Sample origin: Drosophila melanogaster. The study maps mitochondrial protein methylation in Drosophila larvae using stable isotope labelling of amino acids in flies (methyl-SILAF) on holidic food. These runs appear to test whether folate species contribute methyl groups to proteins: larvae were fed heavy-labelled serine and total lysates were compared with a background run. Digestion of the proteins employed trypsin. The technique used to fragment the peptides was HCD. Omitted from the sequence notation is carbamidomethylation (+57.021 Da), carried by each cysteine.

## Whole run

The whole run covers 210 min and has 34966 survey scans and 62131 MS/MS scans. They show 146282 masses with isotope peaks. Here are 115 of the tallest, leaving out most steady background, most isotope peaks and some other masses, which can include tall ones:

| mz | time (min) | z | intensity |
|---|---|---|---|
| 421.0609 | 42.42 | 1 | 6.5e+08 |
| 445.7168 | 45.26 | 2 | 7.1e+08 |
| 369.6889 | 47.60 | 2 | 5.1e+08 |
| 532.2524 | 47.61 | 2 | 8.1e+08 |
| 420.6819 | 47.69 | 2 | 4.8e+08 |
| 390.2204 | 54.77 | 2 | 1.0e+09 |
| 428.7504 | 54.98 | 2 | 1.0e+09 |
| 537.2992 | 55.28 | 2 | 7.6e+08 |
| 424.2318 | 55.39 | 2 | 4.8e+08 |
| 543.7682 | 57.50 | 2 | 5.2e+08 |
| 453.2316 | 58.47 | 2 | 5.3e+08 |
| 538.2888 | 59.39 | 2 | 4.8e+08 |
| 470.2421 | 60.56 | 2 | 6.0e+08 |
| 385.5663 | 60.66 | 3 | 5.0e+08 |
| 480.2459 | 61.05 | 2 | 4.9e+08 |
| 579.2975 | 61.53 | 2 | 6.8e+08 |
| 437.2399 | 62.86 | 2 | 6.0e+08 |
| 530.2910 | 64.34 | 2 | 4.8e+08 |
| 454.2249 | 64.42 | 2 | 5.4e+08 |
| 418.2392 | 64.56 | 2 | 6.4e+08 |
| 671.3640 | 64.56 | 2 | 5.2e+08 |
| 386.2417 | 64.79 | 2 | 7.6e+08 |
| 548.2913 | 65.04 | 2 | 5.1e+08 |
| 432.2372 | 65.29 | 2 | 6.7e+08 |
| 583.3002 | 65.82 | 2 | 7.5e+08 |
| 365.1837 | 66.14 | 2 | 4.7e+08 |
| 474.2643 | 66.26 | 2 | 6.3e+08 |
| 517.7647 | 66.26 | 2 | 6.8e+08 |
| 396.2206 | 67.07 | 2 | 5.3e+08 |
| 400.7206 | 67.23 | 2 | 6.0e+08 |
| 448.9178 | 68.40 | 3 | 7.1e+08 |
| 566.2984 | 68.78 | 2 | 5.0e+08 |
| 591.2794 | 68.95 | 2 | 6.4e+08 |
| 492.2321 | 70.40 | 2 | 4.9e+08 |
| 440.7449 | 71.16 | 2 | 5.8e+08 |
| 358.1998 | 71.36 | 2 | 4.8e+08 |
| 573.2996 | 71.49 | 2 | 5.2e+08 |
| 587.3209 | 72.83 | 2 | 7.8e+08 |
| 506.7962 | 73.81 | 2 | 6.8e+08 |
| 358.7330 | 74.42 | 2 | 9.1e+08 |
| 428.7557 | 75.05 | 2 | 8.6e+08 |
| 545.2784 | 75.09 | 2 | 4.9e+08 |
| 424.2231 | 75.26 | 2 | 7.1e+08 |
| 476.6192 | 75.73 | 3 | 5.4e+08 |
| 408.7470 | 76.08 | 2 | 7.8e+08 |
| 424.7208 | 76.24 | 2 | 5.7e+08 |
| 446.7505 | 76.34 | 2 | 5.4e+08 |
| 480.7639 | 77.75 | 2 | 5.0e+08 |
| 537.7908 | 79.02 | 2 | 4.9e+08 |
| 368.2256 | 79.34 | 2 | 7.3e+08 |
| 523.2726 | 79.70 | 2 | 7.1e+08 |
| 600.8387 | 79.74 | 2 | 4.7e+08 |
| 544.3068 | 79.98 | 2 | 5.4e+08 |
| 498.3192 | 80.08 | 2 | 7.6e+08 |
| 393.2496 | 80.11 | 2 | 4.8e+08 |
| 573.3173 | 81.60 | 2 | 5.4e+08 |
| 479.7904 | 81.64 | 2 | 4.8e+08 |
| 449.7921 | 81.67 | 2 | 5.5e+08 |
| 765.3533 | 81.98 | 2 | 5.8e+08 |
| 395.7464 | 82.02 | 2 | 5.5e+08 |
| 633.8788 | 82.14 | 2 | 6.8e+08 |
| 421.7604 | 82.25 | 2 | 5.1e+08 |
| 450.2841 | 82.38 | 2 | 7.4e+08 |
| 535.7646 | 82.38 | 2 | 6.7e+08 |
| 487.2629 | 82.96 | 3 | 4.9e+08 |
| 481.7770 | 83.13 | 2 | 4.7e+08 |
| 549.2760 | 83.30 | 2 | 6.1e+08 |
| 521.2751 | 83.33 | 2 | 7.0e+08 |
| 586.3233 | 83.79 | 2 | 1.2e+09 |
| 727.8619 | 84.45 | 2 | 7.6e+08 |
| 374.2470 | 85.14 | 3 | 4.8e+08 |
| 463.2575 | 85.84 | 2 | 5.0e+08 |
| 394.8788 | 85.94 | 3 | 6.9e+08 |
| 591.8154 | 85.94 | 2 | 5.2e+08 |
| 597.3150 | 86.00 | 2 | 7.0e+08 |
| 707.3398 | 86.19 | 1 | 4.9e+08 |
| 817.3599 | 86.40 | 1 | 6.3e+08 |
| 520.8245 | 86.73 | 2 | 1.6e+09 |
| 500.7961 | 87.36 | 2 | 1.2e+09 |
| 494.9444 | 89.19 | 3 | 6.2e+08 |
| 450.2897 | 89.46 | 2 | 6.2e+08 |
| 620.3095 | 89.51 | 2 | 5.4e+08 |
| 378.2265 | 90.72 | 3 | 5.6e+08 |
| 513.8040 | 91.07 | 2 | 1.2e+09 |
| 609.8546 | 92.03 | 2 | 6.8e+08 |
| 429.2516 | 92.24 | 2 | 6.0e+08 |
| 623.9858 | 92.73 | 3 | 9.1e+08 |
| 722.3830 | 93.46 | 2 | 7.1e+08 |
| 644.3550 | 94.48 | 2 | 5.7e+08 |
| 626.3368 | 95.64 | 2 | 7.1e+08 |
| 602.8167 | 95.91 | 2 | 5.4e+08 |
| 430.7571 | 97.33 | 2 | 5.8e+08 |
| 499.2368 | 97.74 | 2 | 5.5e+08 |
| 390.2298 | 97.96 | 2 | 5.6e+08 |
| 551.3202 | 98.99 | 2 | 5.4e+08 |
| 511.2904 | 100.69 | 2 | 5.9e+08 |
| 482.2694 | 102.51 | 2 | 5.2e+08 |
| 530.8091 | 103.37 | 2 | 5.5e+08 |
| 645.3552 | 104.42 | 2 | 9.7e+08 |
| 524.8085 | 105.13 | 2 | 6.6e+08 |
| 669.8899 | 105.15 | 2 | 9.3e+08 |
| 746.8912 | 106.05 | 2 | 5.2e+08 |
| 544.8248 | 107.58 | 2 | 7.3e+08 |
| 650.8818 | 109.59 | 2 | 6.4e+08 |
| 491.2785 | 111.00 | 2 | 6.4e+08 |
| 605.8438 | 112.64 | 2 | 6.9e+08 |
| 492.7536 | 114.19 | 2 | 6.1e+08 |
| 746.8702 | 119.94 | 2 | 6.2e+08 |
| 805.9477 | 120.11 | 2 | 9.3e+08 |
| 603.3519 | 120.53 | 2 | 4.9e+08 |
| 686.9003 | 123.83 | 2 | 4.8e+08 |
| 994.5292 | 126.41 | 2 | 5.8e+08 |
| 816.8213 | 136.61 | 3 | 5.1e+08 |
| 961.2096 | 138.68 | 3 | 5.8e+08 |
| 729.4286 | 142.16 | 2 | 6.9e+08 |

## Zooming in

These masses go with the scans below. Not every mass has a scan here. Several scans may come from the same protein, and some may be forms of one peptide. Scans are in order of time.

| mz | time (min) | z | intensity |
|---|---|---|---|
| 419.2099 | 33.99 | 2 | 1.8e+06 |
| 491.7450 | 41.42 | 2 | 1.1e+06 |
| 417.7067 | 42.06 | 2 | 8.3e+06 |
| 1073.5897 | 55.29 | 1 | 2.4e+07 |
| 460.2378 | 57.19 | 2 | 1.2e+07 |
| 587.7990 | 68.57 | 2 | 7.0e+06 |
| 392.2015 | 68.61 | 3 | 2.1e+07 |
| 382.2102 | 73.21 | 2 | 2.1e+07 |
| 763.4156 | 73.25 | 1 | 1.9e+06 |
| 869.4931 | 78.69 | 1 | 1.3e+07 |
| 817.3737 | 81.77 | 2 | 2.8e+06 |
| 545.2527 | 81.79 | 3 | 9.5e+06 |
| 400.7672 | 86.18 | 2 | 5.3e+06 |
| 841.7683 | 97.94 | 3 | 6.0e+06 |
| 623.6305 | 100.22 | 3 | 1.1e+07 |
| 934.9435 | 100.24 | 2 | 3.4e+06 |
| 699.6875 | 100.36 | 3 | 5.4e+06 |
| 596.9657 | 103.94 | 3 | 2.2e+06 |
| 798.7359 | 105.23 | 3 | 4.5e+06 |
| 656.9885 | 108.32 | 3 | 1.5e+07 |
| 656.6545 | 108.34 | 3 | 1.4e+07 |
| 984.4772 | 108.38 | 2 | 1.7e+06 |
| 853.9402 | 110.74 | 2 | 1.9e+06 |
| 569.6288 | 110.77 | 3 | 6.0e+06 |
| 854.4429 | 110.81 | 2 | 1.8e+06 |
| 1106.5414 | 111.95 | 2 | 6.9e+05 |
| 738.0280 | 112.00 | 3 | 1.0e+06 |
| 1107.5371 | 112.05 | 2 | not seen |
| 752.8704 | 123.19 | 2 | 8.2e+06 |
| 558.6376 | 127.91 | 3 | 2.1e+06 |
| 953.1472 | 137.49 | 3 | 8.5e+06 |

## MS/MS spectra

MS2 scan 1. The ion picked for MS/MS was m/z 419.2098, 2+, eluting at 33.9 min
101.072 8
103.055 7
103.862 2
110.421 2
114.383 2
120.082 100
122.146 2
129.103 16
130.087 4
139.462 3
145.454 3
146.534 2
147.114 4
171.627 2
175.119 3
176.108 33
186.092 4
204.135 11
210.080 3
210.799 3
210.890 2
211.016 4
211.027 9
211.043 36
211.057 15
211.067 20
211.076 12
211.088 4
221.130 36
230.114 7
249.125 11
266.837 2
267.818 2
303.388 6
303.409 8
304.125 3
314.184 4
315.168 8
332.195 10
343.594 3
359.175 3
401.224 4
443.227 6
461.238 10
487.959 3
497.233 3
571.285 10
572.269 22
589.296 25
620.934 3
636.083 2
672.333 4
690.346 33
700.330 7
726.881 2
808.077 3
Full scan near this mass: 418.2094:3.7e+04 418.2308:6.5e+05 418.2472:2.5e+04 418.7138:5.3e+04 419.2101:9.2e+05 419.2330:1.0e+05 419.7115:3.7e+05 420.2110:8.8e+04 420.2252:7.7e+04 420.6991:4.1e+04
Best match: FTQEQGK
ID confidence: very high
From: FI21471p1 (CG6385-RA, T2FFP0)
What each peak is: immonium F at 120.082; a2 at 221.130; y6 at 690.346; y5 at 589.296; y5-NH3 at 572.269; y1-H2O at 129.103; b2 at 249.125; y2 at 204.135; y5-H2O at 571.285; y4 at 461.238; y3 at 332.195; y3-NH3 at 315.168; immonium Q at 101.072; TQ internal at 230.114; y4-H2O at 443.227; y6-H2O at 672.333; y1 at 147.114; y3-H2O at 314.184; y1-NH3 at 130.087; b3-H2O at 359.175

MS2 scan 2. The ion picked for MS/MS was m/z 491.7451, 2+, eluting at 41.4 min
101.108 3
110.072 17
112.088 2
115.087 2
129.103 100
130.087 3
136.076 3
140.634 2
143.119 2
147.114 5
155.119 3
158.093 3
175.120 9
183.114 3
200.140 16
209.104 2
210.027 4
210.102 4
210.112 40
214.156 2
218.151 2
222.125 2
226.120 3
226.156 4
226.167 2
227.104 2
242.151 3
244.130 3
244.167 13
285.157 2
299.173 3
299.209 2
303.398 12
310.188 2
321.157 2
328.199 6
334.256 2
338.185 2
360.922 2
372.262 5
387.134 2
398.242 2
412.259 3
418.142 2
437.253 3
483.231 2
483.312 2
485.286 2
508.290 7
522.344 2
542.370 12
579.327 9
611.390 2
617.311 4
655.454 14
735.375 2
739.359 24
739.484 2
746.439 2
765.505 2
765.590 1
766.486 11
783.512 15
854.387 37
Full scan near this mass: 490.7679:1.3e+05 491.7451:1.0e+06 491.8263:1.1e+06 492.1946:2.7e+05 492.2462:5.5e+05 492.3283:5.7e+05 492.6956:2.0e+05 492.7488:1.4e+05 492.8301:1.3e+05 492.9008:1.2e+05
Best match: KDCAAVYR
ID confidence: very high
From: FI21471p1 (CG6385-RA, T2FFP0)
What each peak is: y7 at 854.387; y6 at 739.359; y5 at 579.327; y1 at 175.120; y4 at 508.290; y3 at 437.253; b2-H2O at 226.120; b2 at 244.130; y1-NH3 at 158.093; a1 at 101.108; immonium Y at 136.076; AAV internal at 242.151; DCAA internal at 418.142; b2-NH3 at 227.104; y2 at 338.185; y2-NH3 at 321.157; immonium R-NH3 at 112.088; parent-NH3++ at 483.231; b3-NH3 at 387.134
Probable co-eluting peptide: AKQLGLKPK (2+), giving y1 at 147.114; b2 at 200.140; y2 at 244.167; b3 at 328.199; y3 at 372.262; y5 at 542.370; b6 at 611.390; y6 at 655.454; b7 at 739.484; y7 at 783.512

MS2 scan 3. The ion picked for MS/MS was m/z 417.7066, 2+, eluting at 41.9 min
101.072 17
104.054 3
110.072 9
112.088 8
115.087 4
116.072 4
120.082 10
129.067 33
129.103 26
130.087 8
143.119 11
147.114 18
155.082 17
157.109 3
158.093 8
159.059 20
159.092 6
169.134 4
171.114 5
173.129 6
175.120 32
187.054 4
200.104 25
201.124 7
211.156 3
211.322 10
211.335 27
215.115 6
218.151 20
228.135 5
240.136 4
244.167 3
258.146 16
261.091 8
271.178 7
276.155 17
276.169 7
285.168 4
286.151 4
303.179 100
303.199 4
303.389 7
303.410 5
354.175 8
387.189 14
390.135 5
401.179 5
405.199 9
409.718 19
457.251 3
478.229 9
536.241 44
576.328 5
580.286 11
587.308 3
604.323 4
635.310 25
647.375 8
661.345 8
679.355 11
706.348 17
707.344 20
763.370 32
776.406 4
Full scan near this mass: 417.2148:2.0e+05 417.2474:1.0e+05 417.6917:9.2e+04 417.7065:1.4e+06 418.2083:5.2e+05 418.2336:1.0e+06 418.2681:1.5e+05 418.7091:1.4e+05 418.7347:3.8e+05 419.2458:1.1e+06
Best match: AGAVMEEK
ID confidence: very high
From: FI21471p1 (CG6385-RA, T2FFP0)
What each peak is: y4 at 536.241; b2 at 129.067; y7 at 763.370; y1-H2O at 129.103; y5 at 635.310; b3 at 200.104; y1 at 147.114; y6 at 706.348; a2 at 101.072; y2 at 276.155; y2-H2O at 258.146; y3-H2O at 387.189; y3 at 405.199; y1-NH3 at 130.087; GAV internal at 228.135; MEE internal at 390.135; immonium M at 104.054

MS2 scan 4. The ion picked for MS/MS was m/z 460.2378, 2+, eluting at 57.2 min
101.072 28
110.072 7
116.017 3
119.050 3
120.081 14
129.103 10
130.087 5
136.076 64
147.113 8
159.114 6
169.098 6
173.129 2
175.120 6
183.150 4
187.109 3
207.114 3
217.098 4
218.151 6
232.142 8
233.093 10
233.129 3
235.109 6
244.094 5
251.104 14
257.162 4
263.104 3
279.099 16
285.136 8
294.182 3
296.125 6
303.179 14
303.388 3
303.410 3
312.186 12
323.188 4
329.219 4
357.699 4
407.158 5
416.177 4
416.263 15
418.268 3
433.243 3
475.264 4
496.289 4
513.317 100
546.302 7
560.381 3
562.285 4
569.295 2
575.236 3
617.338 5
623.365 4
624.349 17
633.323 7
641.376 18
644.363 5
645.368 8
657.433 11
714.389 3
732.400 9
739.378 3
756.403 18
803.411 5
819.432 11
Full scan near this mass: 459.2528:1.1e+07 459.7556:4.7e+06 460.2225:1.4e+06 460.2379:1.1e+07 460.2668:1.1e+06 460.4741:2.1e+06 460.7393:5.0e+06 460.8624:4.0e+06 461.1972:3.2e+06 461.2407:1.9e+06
Best match: YDQPLAGR
ID confidence: very high
From: FI21471p1 (CG6385-RA, T2FFP0)
What each peak is: y5 at 513.317; immonium Y at 136.076; immonium Q at 101.072; y6 at 641.376; y7 at 756.403; y6-NH3 at 624.349; b2 at 279.099; y4 at 416.263; y3 at 303.179; a2 at 251.104; y2 at 232.142; y1 at 175.120; b3 at 407.158; DQ internal at 244.094; y5++ at 257.162; y5-NH3 at 496.289; y7-NH3 at 739.378

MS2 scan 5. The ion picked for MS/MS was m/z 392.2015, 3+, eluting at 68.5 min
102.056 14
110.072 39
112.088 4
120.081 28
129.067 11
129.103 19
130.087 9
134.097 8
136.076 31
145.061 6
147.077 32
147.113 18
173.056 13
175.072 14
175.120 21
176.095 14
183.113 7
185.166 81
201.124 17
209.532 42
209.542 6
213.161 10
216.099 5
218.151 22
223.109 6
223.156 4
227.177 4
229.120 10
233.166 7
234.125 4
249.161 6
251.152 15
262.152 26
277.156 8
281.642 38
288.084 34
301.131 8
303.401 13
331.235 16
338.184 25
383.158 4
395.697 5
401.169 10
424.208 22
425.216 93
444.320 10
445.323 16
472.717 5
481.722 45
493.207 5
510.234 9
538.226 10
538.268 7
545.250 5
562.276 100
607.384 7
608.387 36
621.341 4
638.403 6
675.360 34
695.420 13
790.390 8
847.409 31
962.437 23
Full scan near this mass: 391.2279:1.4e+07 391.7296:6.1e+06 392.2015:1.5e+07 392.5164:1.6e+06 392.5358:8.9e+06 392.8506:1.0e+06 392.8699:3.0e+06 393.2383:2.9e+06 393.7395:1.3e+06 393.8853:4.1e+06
Best match: VLDGDLHYSR
ID confidence: very high
From: FI21471p1 (CG6385-RA, T2FFP0)
What each peak is: y4 at 562.276; y3 at 425.216; a2 at 185.166; y8++ at 481.722; immonium H at 110.072; y4++ at 281.642; y5 at 675.360; DGD internal at 288.084; y7 at 847.409; immonium Y at 136.076; y2 at 262.152; y5++ at 338.184; y8 at 962.437; y7++ at 424.208; y1 at 175.120; LD-CO internal at 201.124; LH internal at 251.152; DG internal at 173.056; b2 at 213.161; LDGD internal at 401.169; LD internal at 229.120; y6 at 790.390; HY internal at 301.131; y9++ at 538.268; DG-CO internal at 145.061; y8-H2O++ at 472.717; y6++ at 395.697; y4-NH3 at 545.250; immonium R-NH3 at 112.088; LH-CO internal at 223.156

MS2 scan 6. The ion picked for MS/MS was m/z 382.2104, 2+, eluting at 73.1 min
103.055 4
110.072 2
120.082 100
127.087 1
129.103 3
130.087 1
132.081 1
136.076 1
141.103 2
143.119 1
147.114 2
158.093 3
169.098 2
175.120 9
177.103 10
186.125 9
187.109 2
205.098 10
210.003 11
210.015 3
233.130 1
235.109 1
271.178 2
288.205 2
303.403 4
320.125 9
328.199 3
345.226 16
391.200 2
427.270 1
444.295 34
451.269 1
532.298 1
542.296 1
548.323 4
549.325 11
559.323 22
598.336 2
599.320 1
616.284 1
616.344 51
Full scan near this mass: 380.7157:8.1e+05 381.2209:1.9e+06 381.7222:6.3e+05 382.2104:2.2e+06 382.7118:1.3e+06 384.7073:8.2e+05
Best match: FGDVGLR
ID confidence: very high
From: FI21471p1 (CG6385-RA, T2FFP0)
What each peak is: immonium F at 120.082; y6 at 616.344; y4 at 444.295; y5 at 559.323; y3 at 345.226; b2 at 205.098; a2 at 177.103; y1 at 175.120; b3 at 320.125; y3-NH3 at 328.199; y1-NH3 at 158.093; y2 at 288.205; y6-H2O at 598.336; y2-NH3 at 271.178; y5-NH3 at 542.296; y4-NH3 at 427.270; y6-NH3 at 599.320

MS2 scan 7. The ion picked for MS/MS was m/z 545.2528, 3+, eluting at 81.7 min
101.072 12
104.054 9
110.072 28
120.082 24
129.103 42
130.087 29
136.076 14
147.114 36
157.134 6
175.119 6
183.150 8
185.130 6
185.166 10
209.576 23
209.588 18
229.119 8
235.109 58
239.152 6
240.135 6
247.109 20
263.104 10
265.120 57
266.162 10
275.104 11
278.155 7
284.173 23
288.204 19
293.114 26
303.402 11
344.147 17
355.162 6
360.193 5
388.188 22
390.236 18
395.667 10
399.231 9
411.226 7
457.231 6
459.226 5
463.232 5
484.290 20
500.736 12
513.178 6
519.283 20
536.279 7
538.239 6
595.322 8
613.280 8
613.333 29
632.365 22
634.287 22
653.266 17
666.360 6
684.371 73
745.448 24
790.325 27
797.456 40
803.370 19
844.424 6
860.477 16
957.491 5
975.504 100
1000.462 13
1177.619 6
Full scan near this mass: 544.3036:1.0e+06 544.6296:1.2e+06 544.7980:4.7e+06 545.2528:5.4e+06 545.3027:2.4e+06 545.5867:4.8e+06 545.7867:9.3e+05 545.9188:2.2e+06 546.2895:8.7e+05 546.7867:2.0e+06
Best match: DFQKDPLHDEMMK
ID confidence: very high
From: FI21471p1 (CG6385-RA, T2FFP0)
What each peak is: a2 at 235.109; y1-H2O at 129.103; y1 at 147.114; y1-NH3 at 130.087; immonium H at 110.072; y6 at 790.325; immonium F at 120.082; b5 at 634.287; y5 at 653.266; y8 at 1000.462; immonium Q at 101.072; y8++ at 500.736; y6++ at 395.667; b2 at 263.104; immonium M at 104.054; b10++ at 613.280; y2 at 278.155; y4 at 538.239; b7 at 844.424; HDEM internal at 513.178; DPLH internal at 463.232

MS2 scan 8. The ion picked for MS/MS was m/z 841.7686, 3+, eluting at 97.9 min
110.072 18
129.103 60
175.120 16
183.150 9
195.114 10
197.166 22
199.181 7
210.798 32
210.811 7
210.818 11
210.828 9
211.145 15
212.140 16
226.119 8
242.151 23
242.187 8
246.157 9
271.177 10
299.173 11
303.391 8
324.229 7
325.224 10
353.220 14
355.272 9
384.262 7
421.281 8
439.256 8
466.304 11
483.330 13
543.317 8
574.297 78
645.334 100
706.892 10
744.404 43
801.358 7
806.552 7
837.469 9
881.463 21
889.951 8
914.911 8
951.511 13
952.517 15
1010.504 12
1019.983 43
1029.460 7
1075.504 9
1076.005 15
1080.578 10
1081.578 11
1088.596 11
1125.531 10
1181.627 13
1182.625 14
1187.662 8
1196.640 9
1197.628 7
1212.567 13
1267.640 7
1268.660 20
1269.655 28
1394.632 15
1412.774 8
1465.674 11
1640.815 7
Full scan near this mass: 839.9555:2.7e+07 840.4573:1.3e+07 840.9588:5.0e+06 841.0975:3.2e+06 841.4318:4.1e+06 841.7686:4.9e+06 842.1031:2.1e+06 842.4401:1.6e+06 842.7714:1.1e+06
Best match: KILQPLIDCDLSDEHVAPNSTR via the M+2 peak
ID confidence: very high
From: FI21471p1 (CG6385-RA, T2FFP0)
What each peak is: y6 at 645.334; y5 at 574.297; y18++ at 1019.983; y7 at 744.404; LQ internal at 242.151; y8 at 881.463; immonium H at 110.072; y1 at 175.120; y19-NH3++ 13C at 1076.005; PL internal at 211.145; y11 at 1212.567; b4 at 483.330; y9 at 1010.504; b4-NH3 at 466.304; y10 at 1125.531; PL-CO internal at 183.150; y19-NH3++ at 1075.504; b10 at 1196.640; b3 at 355.272; PLID internal at 439.256; b2 at 242.187; y16++ at 914.911; QP internal at 226.119; b7 at 806.552; b14 at 1640.815; PLI internal at 324.229

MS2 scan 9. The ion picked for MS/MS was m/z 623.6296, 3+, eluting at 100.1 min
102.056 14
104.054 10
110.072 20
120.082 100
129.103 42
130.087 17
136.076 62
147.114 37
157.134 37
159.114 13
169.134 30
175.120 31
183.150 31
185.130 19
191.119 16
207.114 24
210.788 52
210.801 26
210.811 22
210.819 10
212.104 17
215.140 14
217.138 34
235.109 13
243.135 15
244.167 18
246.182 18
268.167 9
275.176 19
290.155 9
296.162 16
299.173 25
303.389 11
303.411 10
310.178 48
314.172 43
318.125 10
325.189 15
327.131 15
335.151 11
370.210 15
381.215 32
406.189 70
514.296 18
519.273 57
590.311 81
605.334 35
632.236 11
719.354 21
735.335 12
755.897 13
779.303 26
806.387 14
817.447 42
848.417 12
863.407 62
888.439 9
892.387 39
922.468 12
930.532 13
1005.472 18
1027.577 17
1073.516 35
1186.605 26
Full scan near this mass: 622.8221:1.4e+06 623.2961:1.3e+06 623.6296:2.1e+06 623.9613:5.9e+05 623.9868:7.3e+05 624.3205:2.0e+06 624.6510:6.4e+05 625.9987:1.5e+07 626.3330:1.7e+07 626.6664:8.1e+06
Best match: FSEYHDLIGSEALACR via the M+1 peak
ID confidence: very high
From: FI21471p1 (CG6385-RA, T2FFP0)
What each peak is: immonium F at 120.082; y5 at 590.311; y3 at 406.189; immonium Y at 136.076; y8 at 863.407; y4 at 519.273; EAL internal at 314.172; b7 at 892.387; AL-CO internal at 157.134; y1 at 175.120; b6 at 779.303; y11-H2O at 1186.605; a2 at 207.114; y6 at 719.354; immonium H at 110.072; AL internal at 185.130; b8 at 1005.472; EAL-H2O internal at 296.162; immonium E at 102.056; y7 at 806.387; b2 at 235.109; y2 at 335.151; y2-NH3 at 318.125

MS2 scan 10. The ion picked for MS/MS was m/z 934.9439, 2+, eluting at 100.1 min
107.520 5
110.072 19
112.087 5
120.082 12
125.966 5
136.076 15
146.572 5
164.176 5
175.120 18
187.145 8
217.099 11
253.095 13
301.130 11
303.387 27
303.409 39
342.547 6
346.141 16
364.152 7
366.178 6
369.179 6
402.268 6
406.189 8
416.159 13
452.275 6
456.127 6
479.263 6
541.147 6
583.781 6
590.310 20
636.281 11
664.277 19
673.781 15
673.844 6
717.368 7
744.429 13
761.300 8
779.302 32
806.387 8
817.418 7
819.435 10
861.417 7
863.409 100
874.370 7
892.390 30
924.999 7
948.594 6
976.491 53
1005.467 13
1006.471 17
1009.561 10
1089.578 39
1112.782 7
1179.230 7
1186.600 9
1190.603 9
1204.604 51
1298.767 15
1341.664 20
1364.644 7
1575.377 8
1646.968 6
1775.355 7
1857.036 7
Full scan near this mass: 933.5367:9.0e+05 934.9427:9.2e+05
Best match: FSEYHDLIGSEALACR via the M+1 peak
ID confidence: very high
From: FI21471p1 (CG6385-RA, T2FFP0)
What each peak is: y8 at 863.409; y9 at 976.491; y11 at 1204.604; y10 at 1089.578; b6 at 779.302; b7 at 892.390; y12 at 1341.664; y5 at 590.310; b5 at 664.277; immonium H at 110.072; y1 at 175.120; b8 13C at 1006.471; b3-H2O at 346.141; immonium Y at 136.076; b8 at 1005.467; YHD internal at 416.159; HD internal at 253.095; immonium F at 120.082; YH internal at 301.130; b2-H2O at 217.099; a5 at 636.281; y11-H2O at 1186.600; y3 at 406.189; b6-H2O at 761.300; y7 at 806.387; b3 at 364.152; b7-H2O at 874.370; HDL internal at 366.178; HDLI internal at 479.263; immonium R-NH3 at 112.087

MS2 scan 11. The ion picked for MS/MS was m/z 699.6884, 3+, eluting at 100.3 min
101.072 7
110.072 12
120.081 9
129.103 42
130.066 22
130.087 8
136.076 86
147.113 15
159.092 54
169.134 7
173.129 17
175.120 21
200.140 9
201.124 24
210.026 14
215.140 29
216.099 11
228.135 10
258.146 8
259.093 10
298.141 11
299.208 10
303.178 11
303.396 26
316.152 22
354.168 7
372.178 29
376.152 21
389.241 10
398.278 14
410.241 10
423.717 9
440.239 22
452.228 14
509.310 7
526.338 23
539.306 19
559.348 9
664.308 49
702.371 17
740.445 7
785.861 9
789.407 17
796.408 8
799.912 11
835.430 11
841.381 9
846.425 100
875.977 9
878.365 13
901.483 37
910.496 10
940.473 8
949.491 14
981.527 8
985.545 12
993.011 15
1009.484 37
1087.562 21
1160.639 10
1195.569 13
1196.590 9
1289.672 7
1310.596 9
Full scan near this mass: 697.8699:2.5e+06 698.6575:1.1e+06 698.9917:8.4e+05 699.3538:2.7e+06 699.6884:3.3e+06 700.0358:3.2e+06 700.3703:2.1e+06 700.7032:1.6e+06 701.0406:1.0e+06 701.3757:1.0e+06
Best match: KAVVQPYDWYGSYVHQR via the M+1 peak
ID confidence: very high
From: FI21471p1 (CG6385-RA, T2FFP0)
What each peak is: y7 at 846.425; immonium Y at 136.076; immonium W at 159.092; y8 at 1009.484; b8 at 901.483; b5 at 526.338; y3 at 440.239; y1 at 175.120; b9 at 1087.562; PYD internal at 376.152; y4 at 539.306; y6 at 789.407; y5 at 702.371; b4 at 398.278; y9 at 1195.569; immonium H at 110.072; y2 at 303.178; b3 at 299.208; VQ internal at 228.135; y10 at 1310.596; y12++ at 785.861; b2 at 200.140; y7++ at 423.717; y13-NH3++ at 841.381; b5-NH3 at 509.310; immonium Q at 101.072

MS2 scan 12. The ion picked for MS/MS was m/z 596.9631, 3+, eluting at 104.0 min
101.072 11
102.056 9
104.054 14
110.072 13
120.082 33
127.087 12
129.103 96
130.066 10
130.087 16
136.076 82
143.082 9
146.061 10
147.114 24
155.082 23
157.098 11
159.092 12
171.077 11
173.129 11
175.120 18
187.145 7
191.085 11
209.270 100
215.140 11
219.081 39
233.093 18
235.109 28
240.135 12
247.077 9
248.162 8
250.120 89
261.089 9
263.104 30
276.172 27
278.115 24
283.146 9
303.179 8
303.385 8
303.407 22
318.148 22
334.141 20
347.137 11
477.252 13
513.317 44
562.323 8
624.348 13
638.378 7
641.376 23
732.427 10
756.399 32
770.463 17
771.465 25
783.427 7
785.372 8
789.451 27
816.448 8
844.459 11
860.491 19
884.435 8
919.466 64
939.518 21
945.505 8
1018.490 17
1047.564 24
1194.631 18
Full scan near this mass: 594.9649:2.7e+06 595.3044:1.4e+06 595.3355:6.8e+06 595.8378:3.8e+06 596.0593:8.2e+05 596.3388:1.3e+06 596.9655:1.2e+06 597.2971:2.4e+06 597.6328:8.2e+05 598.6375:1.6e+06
Compared with scan 4, this peptide measures about 869.41 Da heavier. Recurring here: that scan's y1, y3, y5, y6 and y7.
Best match: NYSMVFKYDQPLAGR
ID confidence: very high
From: FI21471p1 (CG6385-RA, T2FFP0)
What each peak is: a2 at 250.120; immonium Y at 136.076; y8 at 919.466; y5 at 513.317; immonium F at 120.082; y7 at 756.399; y9 at 1047.564; b2 at 278.115; y6 at 641.376; SMV internal at 318.148; y10 at 1194.631; y1 at 175.120; immonium M at 104.054; y6-NH3 at 624.348; b3-H2O at 347.137; immonium Q at 101.072; b2-NH3 at 261.089; y3 at 303.179

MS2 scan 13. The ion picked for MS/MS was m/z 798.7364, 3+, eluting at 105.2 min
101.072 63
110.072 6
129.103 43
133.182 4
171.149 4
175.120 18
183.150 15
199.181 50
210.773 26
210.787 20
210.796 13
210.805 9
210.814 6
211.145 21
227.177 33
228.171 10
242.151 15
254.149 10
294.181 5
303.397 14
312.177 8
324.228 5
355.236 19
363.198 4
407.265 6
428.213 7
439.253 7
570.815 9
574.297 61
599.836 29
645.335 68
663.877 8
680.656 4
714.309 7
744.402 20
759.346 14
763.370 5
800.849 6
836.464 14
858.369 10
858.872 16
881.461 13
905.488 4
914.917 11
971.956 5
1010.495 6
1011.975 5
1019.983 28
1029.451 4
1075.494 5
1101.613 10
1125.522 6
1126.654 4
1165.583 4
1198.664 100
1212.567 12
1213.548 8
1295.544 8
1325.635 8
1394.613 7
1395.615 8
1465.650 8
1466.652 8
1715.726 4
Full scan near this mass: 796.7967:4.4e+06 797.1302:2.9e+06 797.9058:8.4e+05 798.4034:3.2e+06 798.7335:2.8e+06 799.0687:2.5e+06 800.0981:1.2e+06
Best match: ILQPLIDCDLSDEHVAPNSTR via the M+1 peak
ID confidence: very high
From: FI21471p1 (CG6385-RA, T2FFP0)
What each peak is: y6 at 645.335; immonium Q at 101.072; y5 at 574.297; a2 at 199.181; b2 at 227.177; y18++ at 1019.983; y7 at 744.402; b3 at 355.236; y1 at 175.120; y15++ 13C at 858.872; y8 at 881.461; y11 at 1212.567; y16++ at 914.917; y15++ at 858.369; y12 at 1325.635; PLID internal at 439.253; y9 at 1010.495; immonium H at 110.072; y10 at 1125.522; y14++ at 800.849; y19-NH3++ at 1075.494; PLI internal at 324.228; y3 at 363.198; y15 at 1715.726

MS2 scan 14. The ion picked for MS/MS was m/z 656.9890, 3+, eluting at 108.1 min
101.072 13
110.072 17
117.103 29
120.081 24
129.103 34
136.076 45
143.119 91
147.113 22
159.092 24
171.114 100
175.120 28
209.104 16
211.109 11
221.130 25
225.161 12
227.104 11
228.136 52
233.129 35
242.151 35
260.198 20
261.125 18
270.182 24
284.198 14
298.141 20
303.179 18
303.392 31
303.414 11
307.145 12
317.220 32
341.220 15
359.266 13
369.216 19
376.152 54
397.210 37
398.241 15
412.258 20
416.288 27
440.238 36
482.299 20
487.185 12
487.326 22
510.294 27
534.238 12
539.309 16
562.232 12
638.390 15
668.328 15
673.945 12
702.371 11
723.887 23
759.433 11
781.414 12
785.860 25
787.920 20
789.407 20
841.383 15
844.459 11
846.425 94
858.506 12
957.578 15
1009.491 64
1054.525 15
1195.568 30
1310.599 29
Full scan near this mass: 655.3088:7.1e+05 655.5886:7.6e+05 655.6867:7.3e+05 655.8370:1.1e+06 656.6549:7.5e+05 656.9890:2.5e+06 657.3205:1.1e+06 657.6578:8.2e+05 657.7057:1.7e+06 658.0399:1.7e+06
Best match: AVVQPYDWYGSYVHQR via the M+1 peak
ID confidence: very high
From: FI21471p1 (CG6385-RA, T2FFP0)
What each peak is: b2 at 171.114; y7 at 846.425; a2 at 143.119; y8 at 1009.491; PYD internal at 376.152; VQ internal at 228.136; immonium Y at 136.076; y3 at 440.238; PY-CO internal at 233.129; y9 at 1195.568; y10 at 1310.599; y1 at 175.120; y12++ at 785.860; immonium W at 159.092; b3 at 270.182; y6 at 789.407; PY internal at 261.125; y2 at 303.179; immonium H at 110.072; y4 at 539.309; y13-NH3++ at 841.383; b4 at 398.241; immonium Q at 101.072; PYDW internal at 562.232; y5 at 702.371

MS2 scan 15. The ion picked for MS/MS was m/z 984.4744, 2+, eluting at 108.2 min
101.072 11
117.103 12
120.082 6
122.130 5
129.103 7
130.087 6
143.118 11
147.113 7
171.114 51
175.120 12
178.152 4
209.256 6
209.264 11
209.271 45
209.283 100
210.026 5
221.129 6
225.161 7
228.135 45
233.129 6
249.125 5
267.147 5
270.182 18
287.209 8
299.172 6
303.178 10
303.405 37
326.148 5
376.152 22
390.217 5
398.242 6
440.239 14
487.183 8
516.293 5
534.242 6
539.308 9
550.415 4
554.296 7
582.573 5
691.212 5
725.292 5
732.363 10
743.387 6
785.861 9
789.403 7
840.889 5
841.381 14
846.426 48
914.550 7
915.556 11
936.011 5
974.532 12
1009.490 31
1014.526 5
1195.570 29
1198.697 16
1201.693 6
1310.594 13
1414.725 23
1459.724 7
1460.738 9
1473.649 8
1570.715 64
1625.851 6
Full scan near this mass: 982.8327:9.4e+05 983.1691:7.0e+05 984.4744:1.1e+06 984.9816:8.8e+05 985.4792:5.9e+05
Best match: AVVQPYDWYGSYVHQR
ID confidence: very high
From: FI21471p1 (CG6385-RA, T2FFP0)
What each peak is: y12 at 1570.715; b2 at 171.114; y7 at 846.426; y8 at 1009.490; y9 at 1195.570; PYD internal at 376.152; b3 at 270.182; y13-NH3++ at 841.381; y3 at 440.239; y10 at 1310.594; y1 at 175.120; a2 at 143.118; immonium Q at 101.072; y2 at 303.178; y4 at 539.308; y12++ at 785.861; y11 at 1473.649; y6 at 789.403; b4 at 398.242; y13-H2O++ at 840.889; PYDWY internal at 725.292

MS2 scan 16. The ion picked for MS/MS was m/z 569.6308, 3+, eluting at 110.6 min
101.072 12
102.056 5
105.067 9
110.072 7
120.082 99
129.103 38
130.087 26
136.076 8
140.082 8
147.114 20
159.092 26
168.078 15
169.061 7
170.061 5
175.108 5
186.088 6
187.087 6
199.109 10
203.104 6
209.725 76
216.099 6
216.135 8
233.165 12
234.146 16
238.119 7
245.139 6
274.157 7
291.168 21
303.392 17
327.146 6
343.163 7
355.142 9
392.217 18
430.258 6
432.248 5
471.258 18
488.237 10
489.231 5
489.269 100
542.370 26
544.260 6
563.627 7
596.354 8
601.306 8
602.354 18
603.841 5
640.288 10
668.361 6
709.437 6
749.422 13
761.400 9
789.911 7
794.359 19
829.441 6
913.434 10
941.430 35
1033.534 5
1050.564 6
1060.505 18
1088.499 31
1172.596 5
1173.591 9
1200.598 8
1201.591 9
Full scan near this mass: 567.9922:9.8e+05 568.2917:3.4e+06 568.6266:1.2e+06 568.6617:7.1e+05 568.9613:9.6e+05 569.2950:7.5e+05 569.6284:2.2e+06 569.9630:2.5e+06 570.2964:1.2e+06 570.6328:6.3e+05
Best match: QGWERPGFFLPTGSK
ID confidence: very high
From: FI21471p1 (CG6385-RA, T2FFP0)
What each peak is: y5 at 489.269; immonium F at 120.082; y1-H2O at 129.103; b8-NH3 at 941.430; b9-NH3 at 1088.499; y1-NH3 at 130.087; immonium W at 159.092; y3 at 291.168; y1 at 147.114; b7-NH3 at 794.359; y6 at 602.354; y4 at 392.217; y5-H2O at 471.258; y2 at 234.146; b2-H2O at 168.078; y7 at 749.422; a1 at 101.072; b5-NH3 at 640.288; PT internal at 199.109; b10-NH3 at 1201.591; y13++ at 761.400; b3-NH3 at 355.142; y2-H2O at 216.135; b10-H2O at 1200.598; y14++ at 789.911; parent-H2O+++ at 563.627; PTGS internal at 343.163; b2-NH3 at 169.061; y5++ at 245.139; b9-H2O++ at 544.260; y12++ at 668.361; y10 at 1050.564; b2 at 186.088; y11++ at 603.841; y10-NH3 at 1033.534; immonium E at 102.056

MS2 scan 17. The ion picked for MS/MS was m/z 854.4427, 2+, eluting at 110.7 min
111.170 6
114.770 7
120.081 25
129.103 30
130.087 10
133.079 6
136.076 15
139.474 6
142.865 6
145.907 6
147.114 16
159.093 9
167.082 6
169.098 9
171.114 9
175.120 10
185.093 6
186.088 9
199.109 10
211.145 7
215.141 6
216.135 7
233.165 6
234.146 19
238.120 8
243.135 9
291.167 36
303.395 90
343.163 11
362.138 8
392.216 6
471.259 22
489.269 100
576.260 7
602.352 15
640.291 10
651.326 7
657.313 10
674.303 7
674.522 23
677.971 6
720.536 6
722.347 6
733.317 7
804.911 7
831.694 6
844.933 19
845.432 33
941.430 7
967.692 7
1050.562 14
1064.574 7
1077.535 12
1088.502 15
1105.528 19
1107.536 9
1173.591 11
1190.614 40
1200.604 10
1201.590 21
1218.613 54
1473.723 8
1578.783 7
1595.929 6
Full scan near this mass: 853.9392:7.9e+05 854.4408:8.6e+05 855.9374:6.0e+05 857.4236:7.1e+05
Best match: QGWERPGFFLPTGSK via the M+1 peak
ID confidence: very high
From: FI21471p1 (CG6385-RA, T2FFP0)
What each peak is: y5 at 489.269; b10 at 1218.613; a10 at 1190.614; y3 at 291.167; parent-NH3++ at 845.432; y1-H2O at 129.103; immonium F at 120.081; y5-H2O at 471.259; b10-NH3 at 1201.590; y2 at 234.146; parent-H2O++ at 844.933; b9 at 1105.528; y1 at 147.114; y6 at 602.352; b9-NH3 at 1088.502; y10 at 1050.562; a9 at 1077.535; PTGS internal at 343.163; b5 at 657.313; PT internal at 199.109; b10-H2O at 1200.604; y1-NH3 at 130.087; b5-NH3 at 640.291; immonium W at 159.093; PT-CO internal at 171.114; b2 at 186.088; b13 at 1473.723; y2-H2O at 216.135; b8-NH3 at 941.430; LP internal at 211.145; y4 at 392.216

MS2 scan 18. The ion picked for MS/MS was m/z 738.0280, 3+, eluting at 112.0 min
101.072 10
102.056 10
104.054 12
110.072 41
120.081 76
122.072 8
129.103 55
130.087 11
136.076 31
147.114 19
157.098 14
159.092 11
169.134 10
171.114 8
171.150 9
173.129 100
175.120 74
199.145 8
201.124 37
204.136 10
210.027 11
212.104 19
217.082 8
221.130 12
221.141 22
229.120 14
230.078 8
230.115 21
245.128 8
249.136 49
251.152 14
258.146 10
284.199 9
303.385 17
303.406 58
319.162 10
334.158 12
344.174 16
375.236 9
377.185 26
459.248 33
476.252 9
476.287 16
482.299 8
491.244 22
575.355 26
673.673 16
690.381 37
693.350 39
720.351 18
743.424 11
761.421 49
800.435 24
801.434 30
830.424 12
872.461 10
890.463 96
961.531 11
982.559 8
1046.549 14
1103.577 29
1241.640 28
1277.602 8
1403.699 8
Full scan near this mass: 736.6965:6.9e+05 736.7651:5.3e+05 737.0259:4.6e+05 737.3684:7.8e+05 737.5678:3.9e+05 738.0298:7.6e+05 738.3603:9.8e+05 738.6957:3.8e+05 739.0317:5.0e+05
Best match: TVYTCALNDAGGVEADVTISR
ID confidence: very high
From: FI21471p1 (CG6385-RA, T2FFP0)
What each peak is: a2 at 173.129; y8 at 890.463; y1 at 175.120; GV-CO internal at 129.103; y7 at 761.421; y14-H2O++ at 693.350; b2 at 201.124; y6 at 690.381; immonium Y at 136.076; y11 at 1103.577; y5 at 575.355; y4 at 476.287; VE internal at 229.120; y10 at 1046.549; GV internal at 157.098; immonium E at 102.056; y8-H2O at 872.461; y3 at 375.236; y14 at 1403.699; y2-NH3 at 245.128; ND internal at 230.078

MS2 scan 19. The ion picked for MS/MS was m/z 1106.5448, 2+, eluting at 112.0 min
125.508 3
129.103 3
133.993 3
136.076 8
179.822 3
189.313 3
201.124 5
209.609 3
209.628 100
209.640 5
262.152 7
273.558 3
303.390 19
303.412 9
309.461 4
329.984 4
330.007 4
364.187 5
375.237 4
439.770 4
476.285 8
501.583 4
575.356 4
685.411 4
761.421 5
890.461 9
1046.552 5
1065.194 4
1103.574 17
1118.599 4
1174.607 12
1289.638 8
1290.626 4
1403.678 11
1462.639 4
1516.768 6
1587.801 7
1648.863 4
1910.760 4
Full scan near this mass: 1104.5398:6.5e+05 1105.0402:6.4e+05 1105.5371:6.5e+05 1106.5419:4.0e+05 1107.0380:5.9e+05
The same neutral mass as scan 18, in a different charge state and at about the same time. Recurring here: scan 18's y3, y4, y5, y7, y8, y10, y11 and y14.
Best match: TVYTCALNDAGGVEADVTISR
ID confidence: high
From: FI21471p1 (CG6385-RA, T2FFP0)
What each peak is: y11 at 1103.574; y12 at 1174.607; y14 at 1403.678; y8 at 890.461; immonium Y at 136.076; y4 at 476.285; y13 at 1289.638; y16 at 1587.801; y2 at 262.152; y15 at 1516.768; y10 at 1046.552; y7 at 761.421; b3 at 364.187; b2 at 201.124; y5 at 575.356; y3 at 375.237

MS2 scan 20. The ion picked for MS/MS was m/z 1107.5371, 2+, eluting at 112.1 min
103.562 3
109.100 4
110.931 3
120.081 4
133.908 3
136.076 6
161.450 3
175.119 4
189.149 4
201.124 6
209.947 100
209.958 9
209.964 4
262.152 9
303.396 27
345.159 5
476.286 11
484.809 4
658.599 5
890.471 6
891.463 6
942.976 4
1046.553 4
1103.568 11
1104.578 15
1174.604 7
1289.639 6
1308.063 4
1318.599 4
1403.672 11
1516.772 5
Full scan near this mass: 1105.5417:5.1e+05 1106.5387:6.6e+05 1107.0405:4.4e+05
Best match: TVYTCALNDAGGVEADVTISR via the M+2 peak
ID confidence: very high
From: FI21471p1 (CG6385-RA, T2FFP0)
What each peak is: y11 13C at 1104.578; y14 at 1403.672; y11 at 1103.568; y4 at 476.286; y2 at 262.152; y12 at 1174.604; immonium Y at 136.076; y13 at 1289.639; y8 at 890.471; b2 at 201.124; CAL internal at 345.159; y15 at 1516.772; y10 at 1046.553; y1 at 175.119

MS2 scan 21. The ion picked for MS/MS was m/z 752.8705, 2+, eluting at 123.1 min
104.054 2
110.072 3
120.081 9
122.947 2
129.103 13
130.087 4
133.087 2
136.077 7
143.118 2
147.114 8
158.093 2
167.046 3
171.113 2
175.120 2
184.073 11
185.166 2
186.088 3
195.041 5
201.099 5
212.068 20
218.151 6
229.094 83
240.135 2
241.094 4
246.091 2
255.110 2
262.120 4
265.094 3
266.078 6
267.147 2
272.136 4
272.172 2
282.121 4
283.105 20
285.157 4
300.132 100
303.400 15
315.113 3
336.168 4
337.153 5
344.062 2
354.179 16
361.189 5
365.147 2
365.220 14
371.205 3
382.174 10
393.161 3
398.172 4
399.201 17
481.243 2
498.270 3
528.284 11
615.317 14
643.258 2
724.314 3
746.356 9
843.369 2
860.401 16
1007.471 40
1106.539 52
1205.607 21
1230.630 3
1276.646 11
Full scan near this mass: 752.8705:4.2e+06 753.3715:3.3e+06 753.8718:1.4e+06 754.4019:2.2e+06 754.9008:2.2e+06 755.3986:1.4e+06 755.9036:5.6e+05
Best match: NNAVVFNMSYFAK
ID confidence: very high
From: FI21471p1 (CG6385-RA, T2FFP0)
What each peak is: b3 at 300.132; b2 at 229.094; y9 at 1106.539; y8 at 1007.471; y10 at 1205.607; b2-NH3 at 212.068; b3-NH3 at 283.105; b4 at 399.201; y7 at 860.401; y5 at 615.317; y3 at 365.220; y1-H2O at 129.103; y11 at 1276.646; y4 at 528.284; b4-NH3 at 382.174; y6 at 746.356; immonium F at 120.081; y1 at 147.114; immonium Y at 136.077; y2 at 218.151; a2 at 201.099; VFN internal at 361.189; a3 at 272.136; b3-H2O at 282.121; SYF internal at 398.172; FN internal at 262.120; y1-NH3 at 130.087; NAV internal at 285.157; b5 at 498.270; a4 at 371.205; NA internal at 186.088; FNM internal at 393.161; AV internal at 171.113; AV-CO internal at 143.118; NM internal at 246.091; NA-CO internal at 158.093; y7-NH3 at 843.369; immonium M at 104.054; b5-NH3 at 481.243

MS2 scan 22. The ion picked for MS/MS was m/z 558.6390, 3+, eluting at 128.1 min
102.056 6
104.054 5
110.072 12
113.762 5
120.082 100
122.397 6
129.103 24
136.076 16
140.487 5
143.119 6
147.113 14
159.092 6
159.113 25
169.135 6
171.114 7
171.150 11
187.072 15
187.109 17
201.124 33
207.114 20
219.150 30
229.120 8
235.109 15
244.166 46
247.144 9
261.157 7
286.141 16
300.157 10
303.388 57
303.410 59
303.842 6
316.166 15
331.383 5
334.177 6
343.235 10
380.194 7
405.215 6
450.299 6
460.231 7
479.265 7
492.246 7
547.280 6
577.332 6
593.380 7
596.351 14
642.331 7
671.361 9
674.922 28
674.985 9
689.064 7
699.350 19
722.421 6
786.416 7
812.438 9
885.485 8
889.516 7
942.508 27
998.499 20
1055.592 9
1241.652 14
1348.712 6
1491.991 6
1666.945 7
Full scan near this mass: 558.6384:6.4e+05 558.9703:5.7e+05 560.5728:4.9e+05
Best match: VSFVGELGYELHVPK
ID confidence: very high
From: FI21471p1 (CG6385-RA, T2FFP0)
What each peak is: immonium F at 120.082; y2 at 244.166; y8 at 942.508; a2 at 159.113; y1-H2O at 129.103; b2 at 187.109; immonium Y at 136.076; VGE internal at 286.141; b3-H2O at 316.166; y11 at 1241.652; y1 at 147.113; immonium H at 110.072; GEL internal at 300.157; y3 at 343.235; y9 at 1055.592; y7 at 885.485; ELHV internal at 479.265; ELH internal at 380.194; y5 at 593.380; b3 at 334.177; immonium E at 102.056; y6 at 722.421

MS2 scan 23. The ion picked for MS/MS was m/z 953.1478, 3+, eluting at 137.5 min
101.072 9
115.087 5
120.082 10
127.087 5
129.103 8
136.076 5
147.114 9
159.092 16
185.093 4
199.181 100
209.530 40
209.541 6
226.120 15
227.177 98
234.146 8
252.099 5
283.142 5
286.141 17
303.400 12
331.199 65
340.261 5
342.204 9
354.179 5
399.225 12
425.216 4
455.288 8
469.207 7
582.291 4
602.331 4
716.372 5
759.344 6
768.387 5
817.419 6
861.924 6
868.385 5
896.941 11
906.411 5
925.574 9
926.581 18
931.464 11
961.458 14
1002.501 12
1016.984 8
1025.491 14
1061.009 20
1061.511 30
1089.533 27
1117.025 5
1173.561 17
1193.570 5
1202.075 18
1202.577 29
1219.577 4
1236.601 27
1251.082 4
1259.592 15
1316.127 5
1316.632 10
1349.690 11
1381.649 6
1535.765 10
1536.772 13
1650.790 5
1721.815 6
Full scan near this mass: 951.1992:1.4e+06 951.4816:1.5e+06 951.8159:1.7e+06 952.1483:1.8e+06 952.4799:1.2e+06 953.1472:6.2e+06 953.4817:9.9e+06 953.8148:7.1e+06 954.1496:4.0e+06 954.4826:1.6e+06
Best match: LLLDGPQAQEAADWLFSANTNRDPSK
ID confidence: very high
From: FI21471p1 (CG6385-RA, T2FFP0)
What each peak is: a2 at 199.181; b2 at 227.177; y3 at 331.199; y19++ 13C at 1061.511; y22++ 13C at 1202.577; y11 at 1236.601; y10 at 1089.533; y19++ at 1061.009; y22++ at 1202.075; LDG internal at 286.141; y21++ at 1173.561; immonium W at 159.092; y23++ at 1259.592; PQ internal at 226.120; y17++ at 961.458; y18++ at 1025.491; y13 13C at 1536.772; LLDG internal at 399.225; y9 at 1002.501; y16++ at 896.941; y12 at 1349.690; y8 at 931.464; immonium F at 120.082; y24++ 13C at 1316.632; y13 at 1535.765; y1 at 147.114; immonium Q at 101.072; LLD internal at 342.204; y2 at 234.146; y1-H2O at 129.103; y18-NH3++ at 1016.984; b4 at 455.288; y7 at 817.419; GPQ internal at 283.142; GPQA internal at 354.179; y6 at 716.372; y13++ at 768.387; y24++ at 1316.127; y22-NH3++ at 1193.570; b3 at 340.261; y14 at 1650.790; PQAQ internal at 425.216; PS internal at 185.093; y11-NH3 at 1219.577; y5 at 602.331; y23-NH3++ at 1251.082

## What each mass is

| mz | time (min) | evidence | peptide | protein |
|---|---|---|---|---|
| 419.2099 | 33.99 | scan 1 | FTQEQGK | FI21471p1 (T2FFP0) |
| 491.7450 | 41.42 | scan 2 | KDCAAVYR | FI21471p1 (T2FFP0) |
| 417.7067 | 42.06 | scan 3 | AGAVMEEK | FI21471p1 (T2FFP0) |
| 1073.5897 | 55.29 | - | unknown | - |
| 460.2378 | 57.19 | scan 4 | YDQPLAGR | FI21471p1 (T2FFP0) |
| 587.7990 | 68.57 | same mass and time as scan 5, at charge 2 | VLDGDLHYSR | FI21471p1 (T2FFP0) |
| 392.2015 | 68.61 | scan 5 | VLDGDLHYSR | FI21471p1 (T2FFP0) |
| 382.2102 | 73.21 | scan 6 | FGDVGLR | FI21471p1 (T2FFP0) |
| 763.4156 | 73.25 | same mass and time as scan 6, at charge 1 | FGDVGLR | FI21471p1 (T2FFP0) |
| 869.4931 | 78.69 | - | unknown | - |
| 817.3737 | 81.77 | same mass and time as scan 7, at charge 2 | DFQKDPLHDEMMK | FI21471p1 (T2FFP0) |
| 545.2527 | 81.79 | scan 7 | DFQKDPLHDEMMK | FI21471p1 (T2FFP0) |
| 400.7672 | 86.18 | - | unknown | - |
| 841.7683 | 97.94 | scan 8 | KILQPLIDCDLSDEHVAPNSTR via the M+2 peak | FI21471p1 (T2FFP0) |
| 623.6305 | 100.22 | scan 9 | FSEYHDLIGSEALACR via the M+1 peak | FI21471p1 (T2FFP0) |
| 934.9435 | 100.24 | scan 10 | FSEYHDLIGSEALACR via the M+1 peak | FI21471p1 (T2FFP0) |
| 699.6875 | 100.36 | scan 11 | KAVVQPYDWYGSYVHQR via the M+1 peak | FI21471p1 (T2FFP0) |
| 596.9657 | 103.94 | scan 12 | NYSMVFKYDQPLAGR | FI21471p1 (T2FFP0) |
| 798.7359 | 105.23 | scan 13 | ILQPLIDCDLSDEHVAPNSTR via the M+1 peak | FI21471p1 (T2FFP0) |
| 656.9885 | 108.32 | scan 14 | AVVQPYDWYGSYVHQR via the M+1 peak | FI21471p1 (T2FFP0) |
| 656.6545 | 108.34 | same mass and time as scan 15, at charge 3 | AVVQPYDWYGSYVHQR | FI21471p1 (T2FFP0) |
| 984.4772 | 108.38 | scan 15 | AVVQPYDWYGSYVHQR | FI21471p1 (T2FFP0) |
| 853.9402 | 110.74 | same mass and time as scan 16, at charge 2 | QGWERPGFFLPTGSK | FI21471p1 (T2FFP0) |
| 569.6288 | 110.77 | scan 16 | QGWERPGFFLPTGSK | FI21471p1 (T2FFP0) |
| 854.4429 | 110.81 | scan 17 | QGWERPGFFLPTGSK via the M+1 peak | FI21471p1 (T2FFP0) |
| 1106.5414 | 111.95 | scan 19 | TVYTCALNDAGGVEADVTISR | FI21471p1 (T2FFP0) |
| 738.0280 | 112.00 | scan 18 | TVYTCALNDAGGVEADVTISR | FI21471p1 (T2FFP0) |
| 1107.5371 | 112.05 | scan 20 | TVYTCALNDAGGVEADVTISR via the M+2 peak | FI21471p1 (T2FFP0) |
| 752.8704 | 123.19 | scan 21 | NNAVVFNMSYFAK | FI21471p1 (T2FFP0) |
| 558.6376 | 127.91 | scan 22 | VSFVGELGYELHVPK | FI21471p1 (T2FFP0) |
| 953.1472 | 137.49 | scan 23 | LLLDGPQAQEAADWLFSANTNRDPSK | FI21471p1 (T2FFP0) |

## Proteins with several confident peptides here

- Scans 1, 2, 3, 4, 5, 6, 7, 8, 9, 10, 11, 12, 13, 14, 15, 16, 17, 18, 19, 20, 21, 22 and 23: 18 peptides of FI21471p1 (CG6385-RA, T2FFP0). These scans cover residues 425-431, 447-514, 523-608, 674-695, 699-705 and 709-731 of its 907 residues.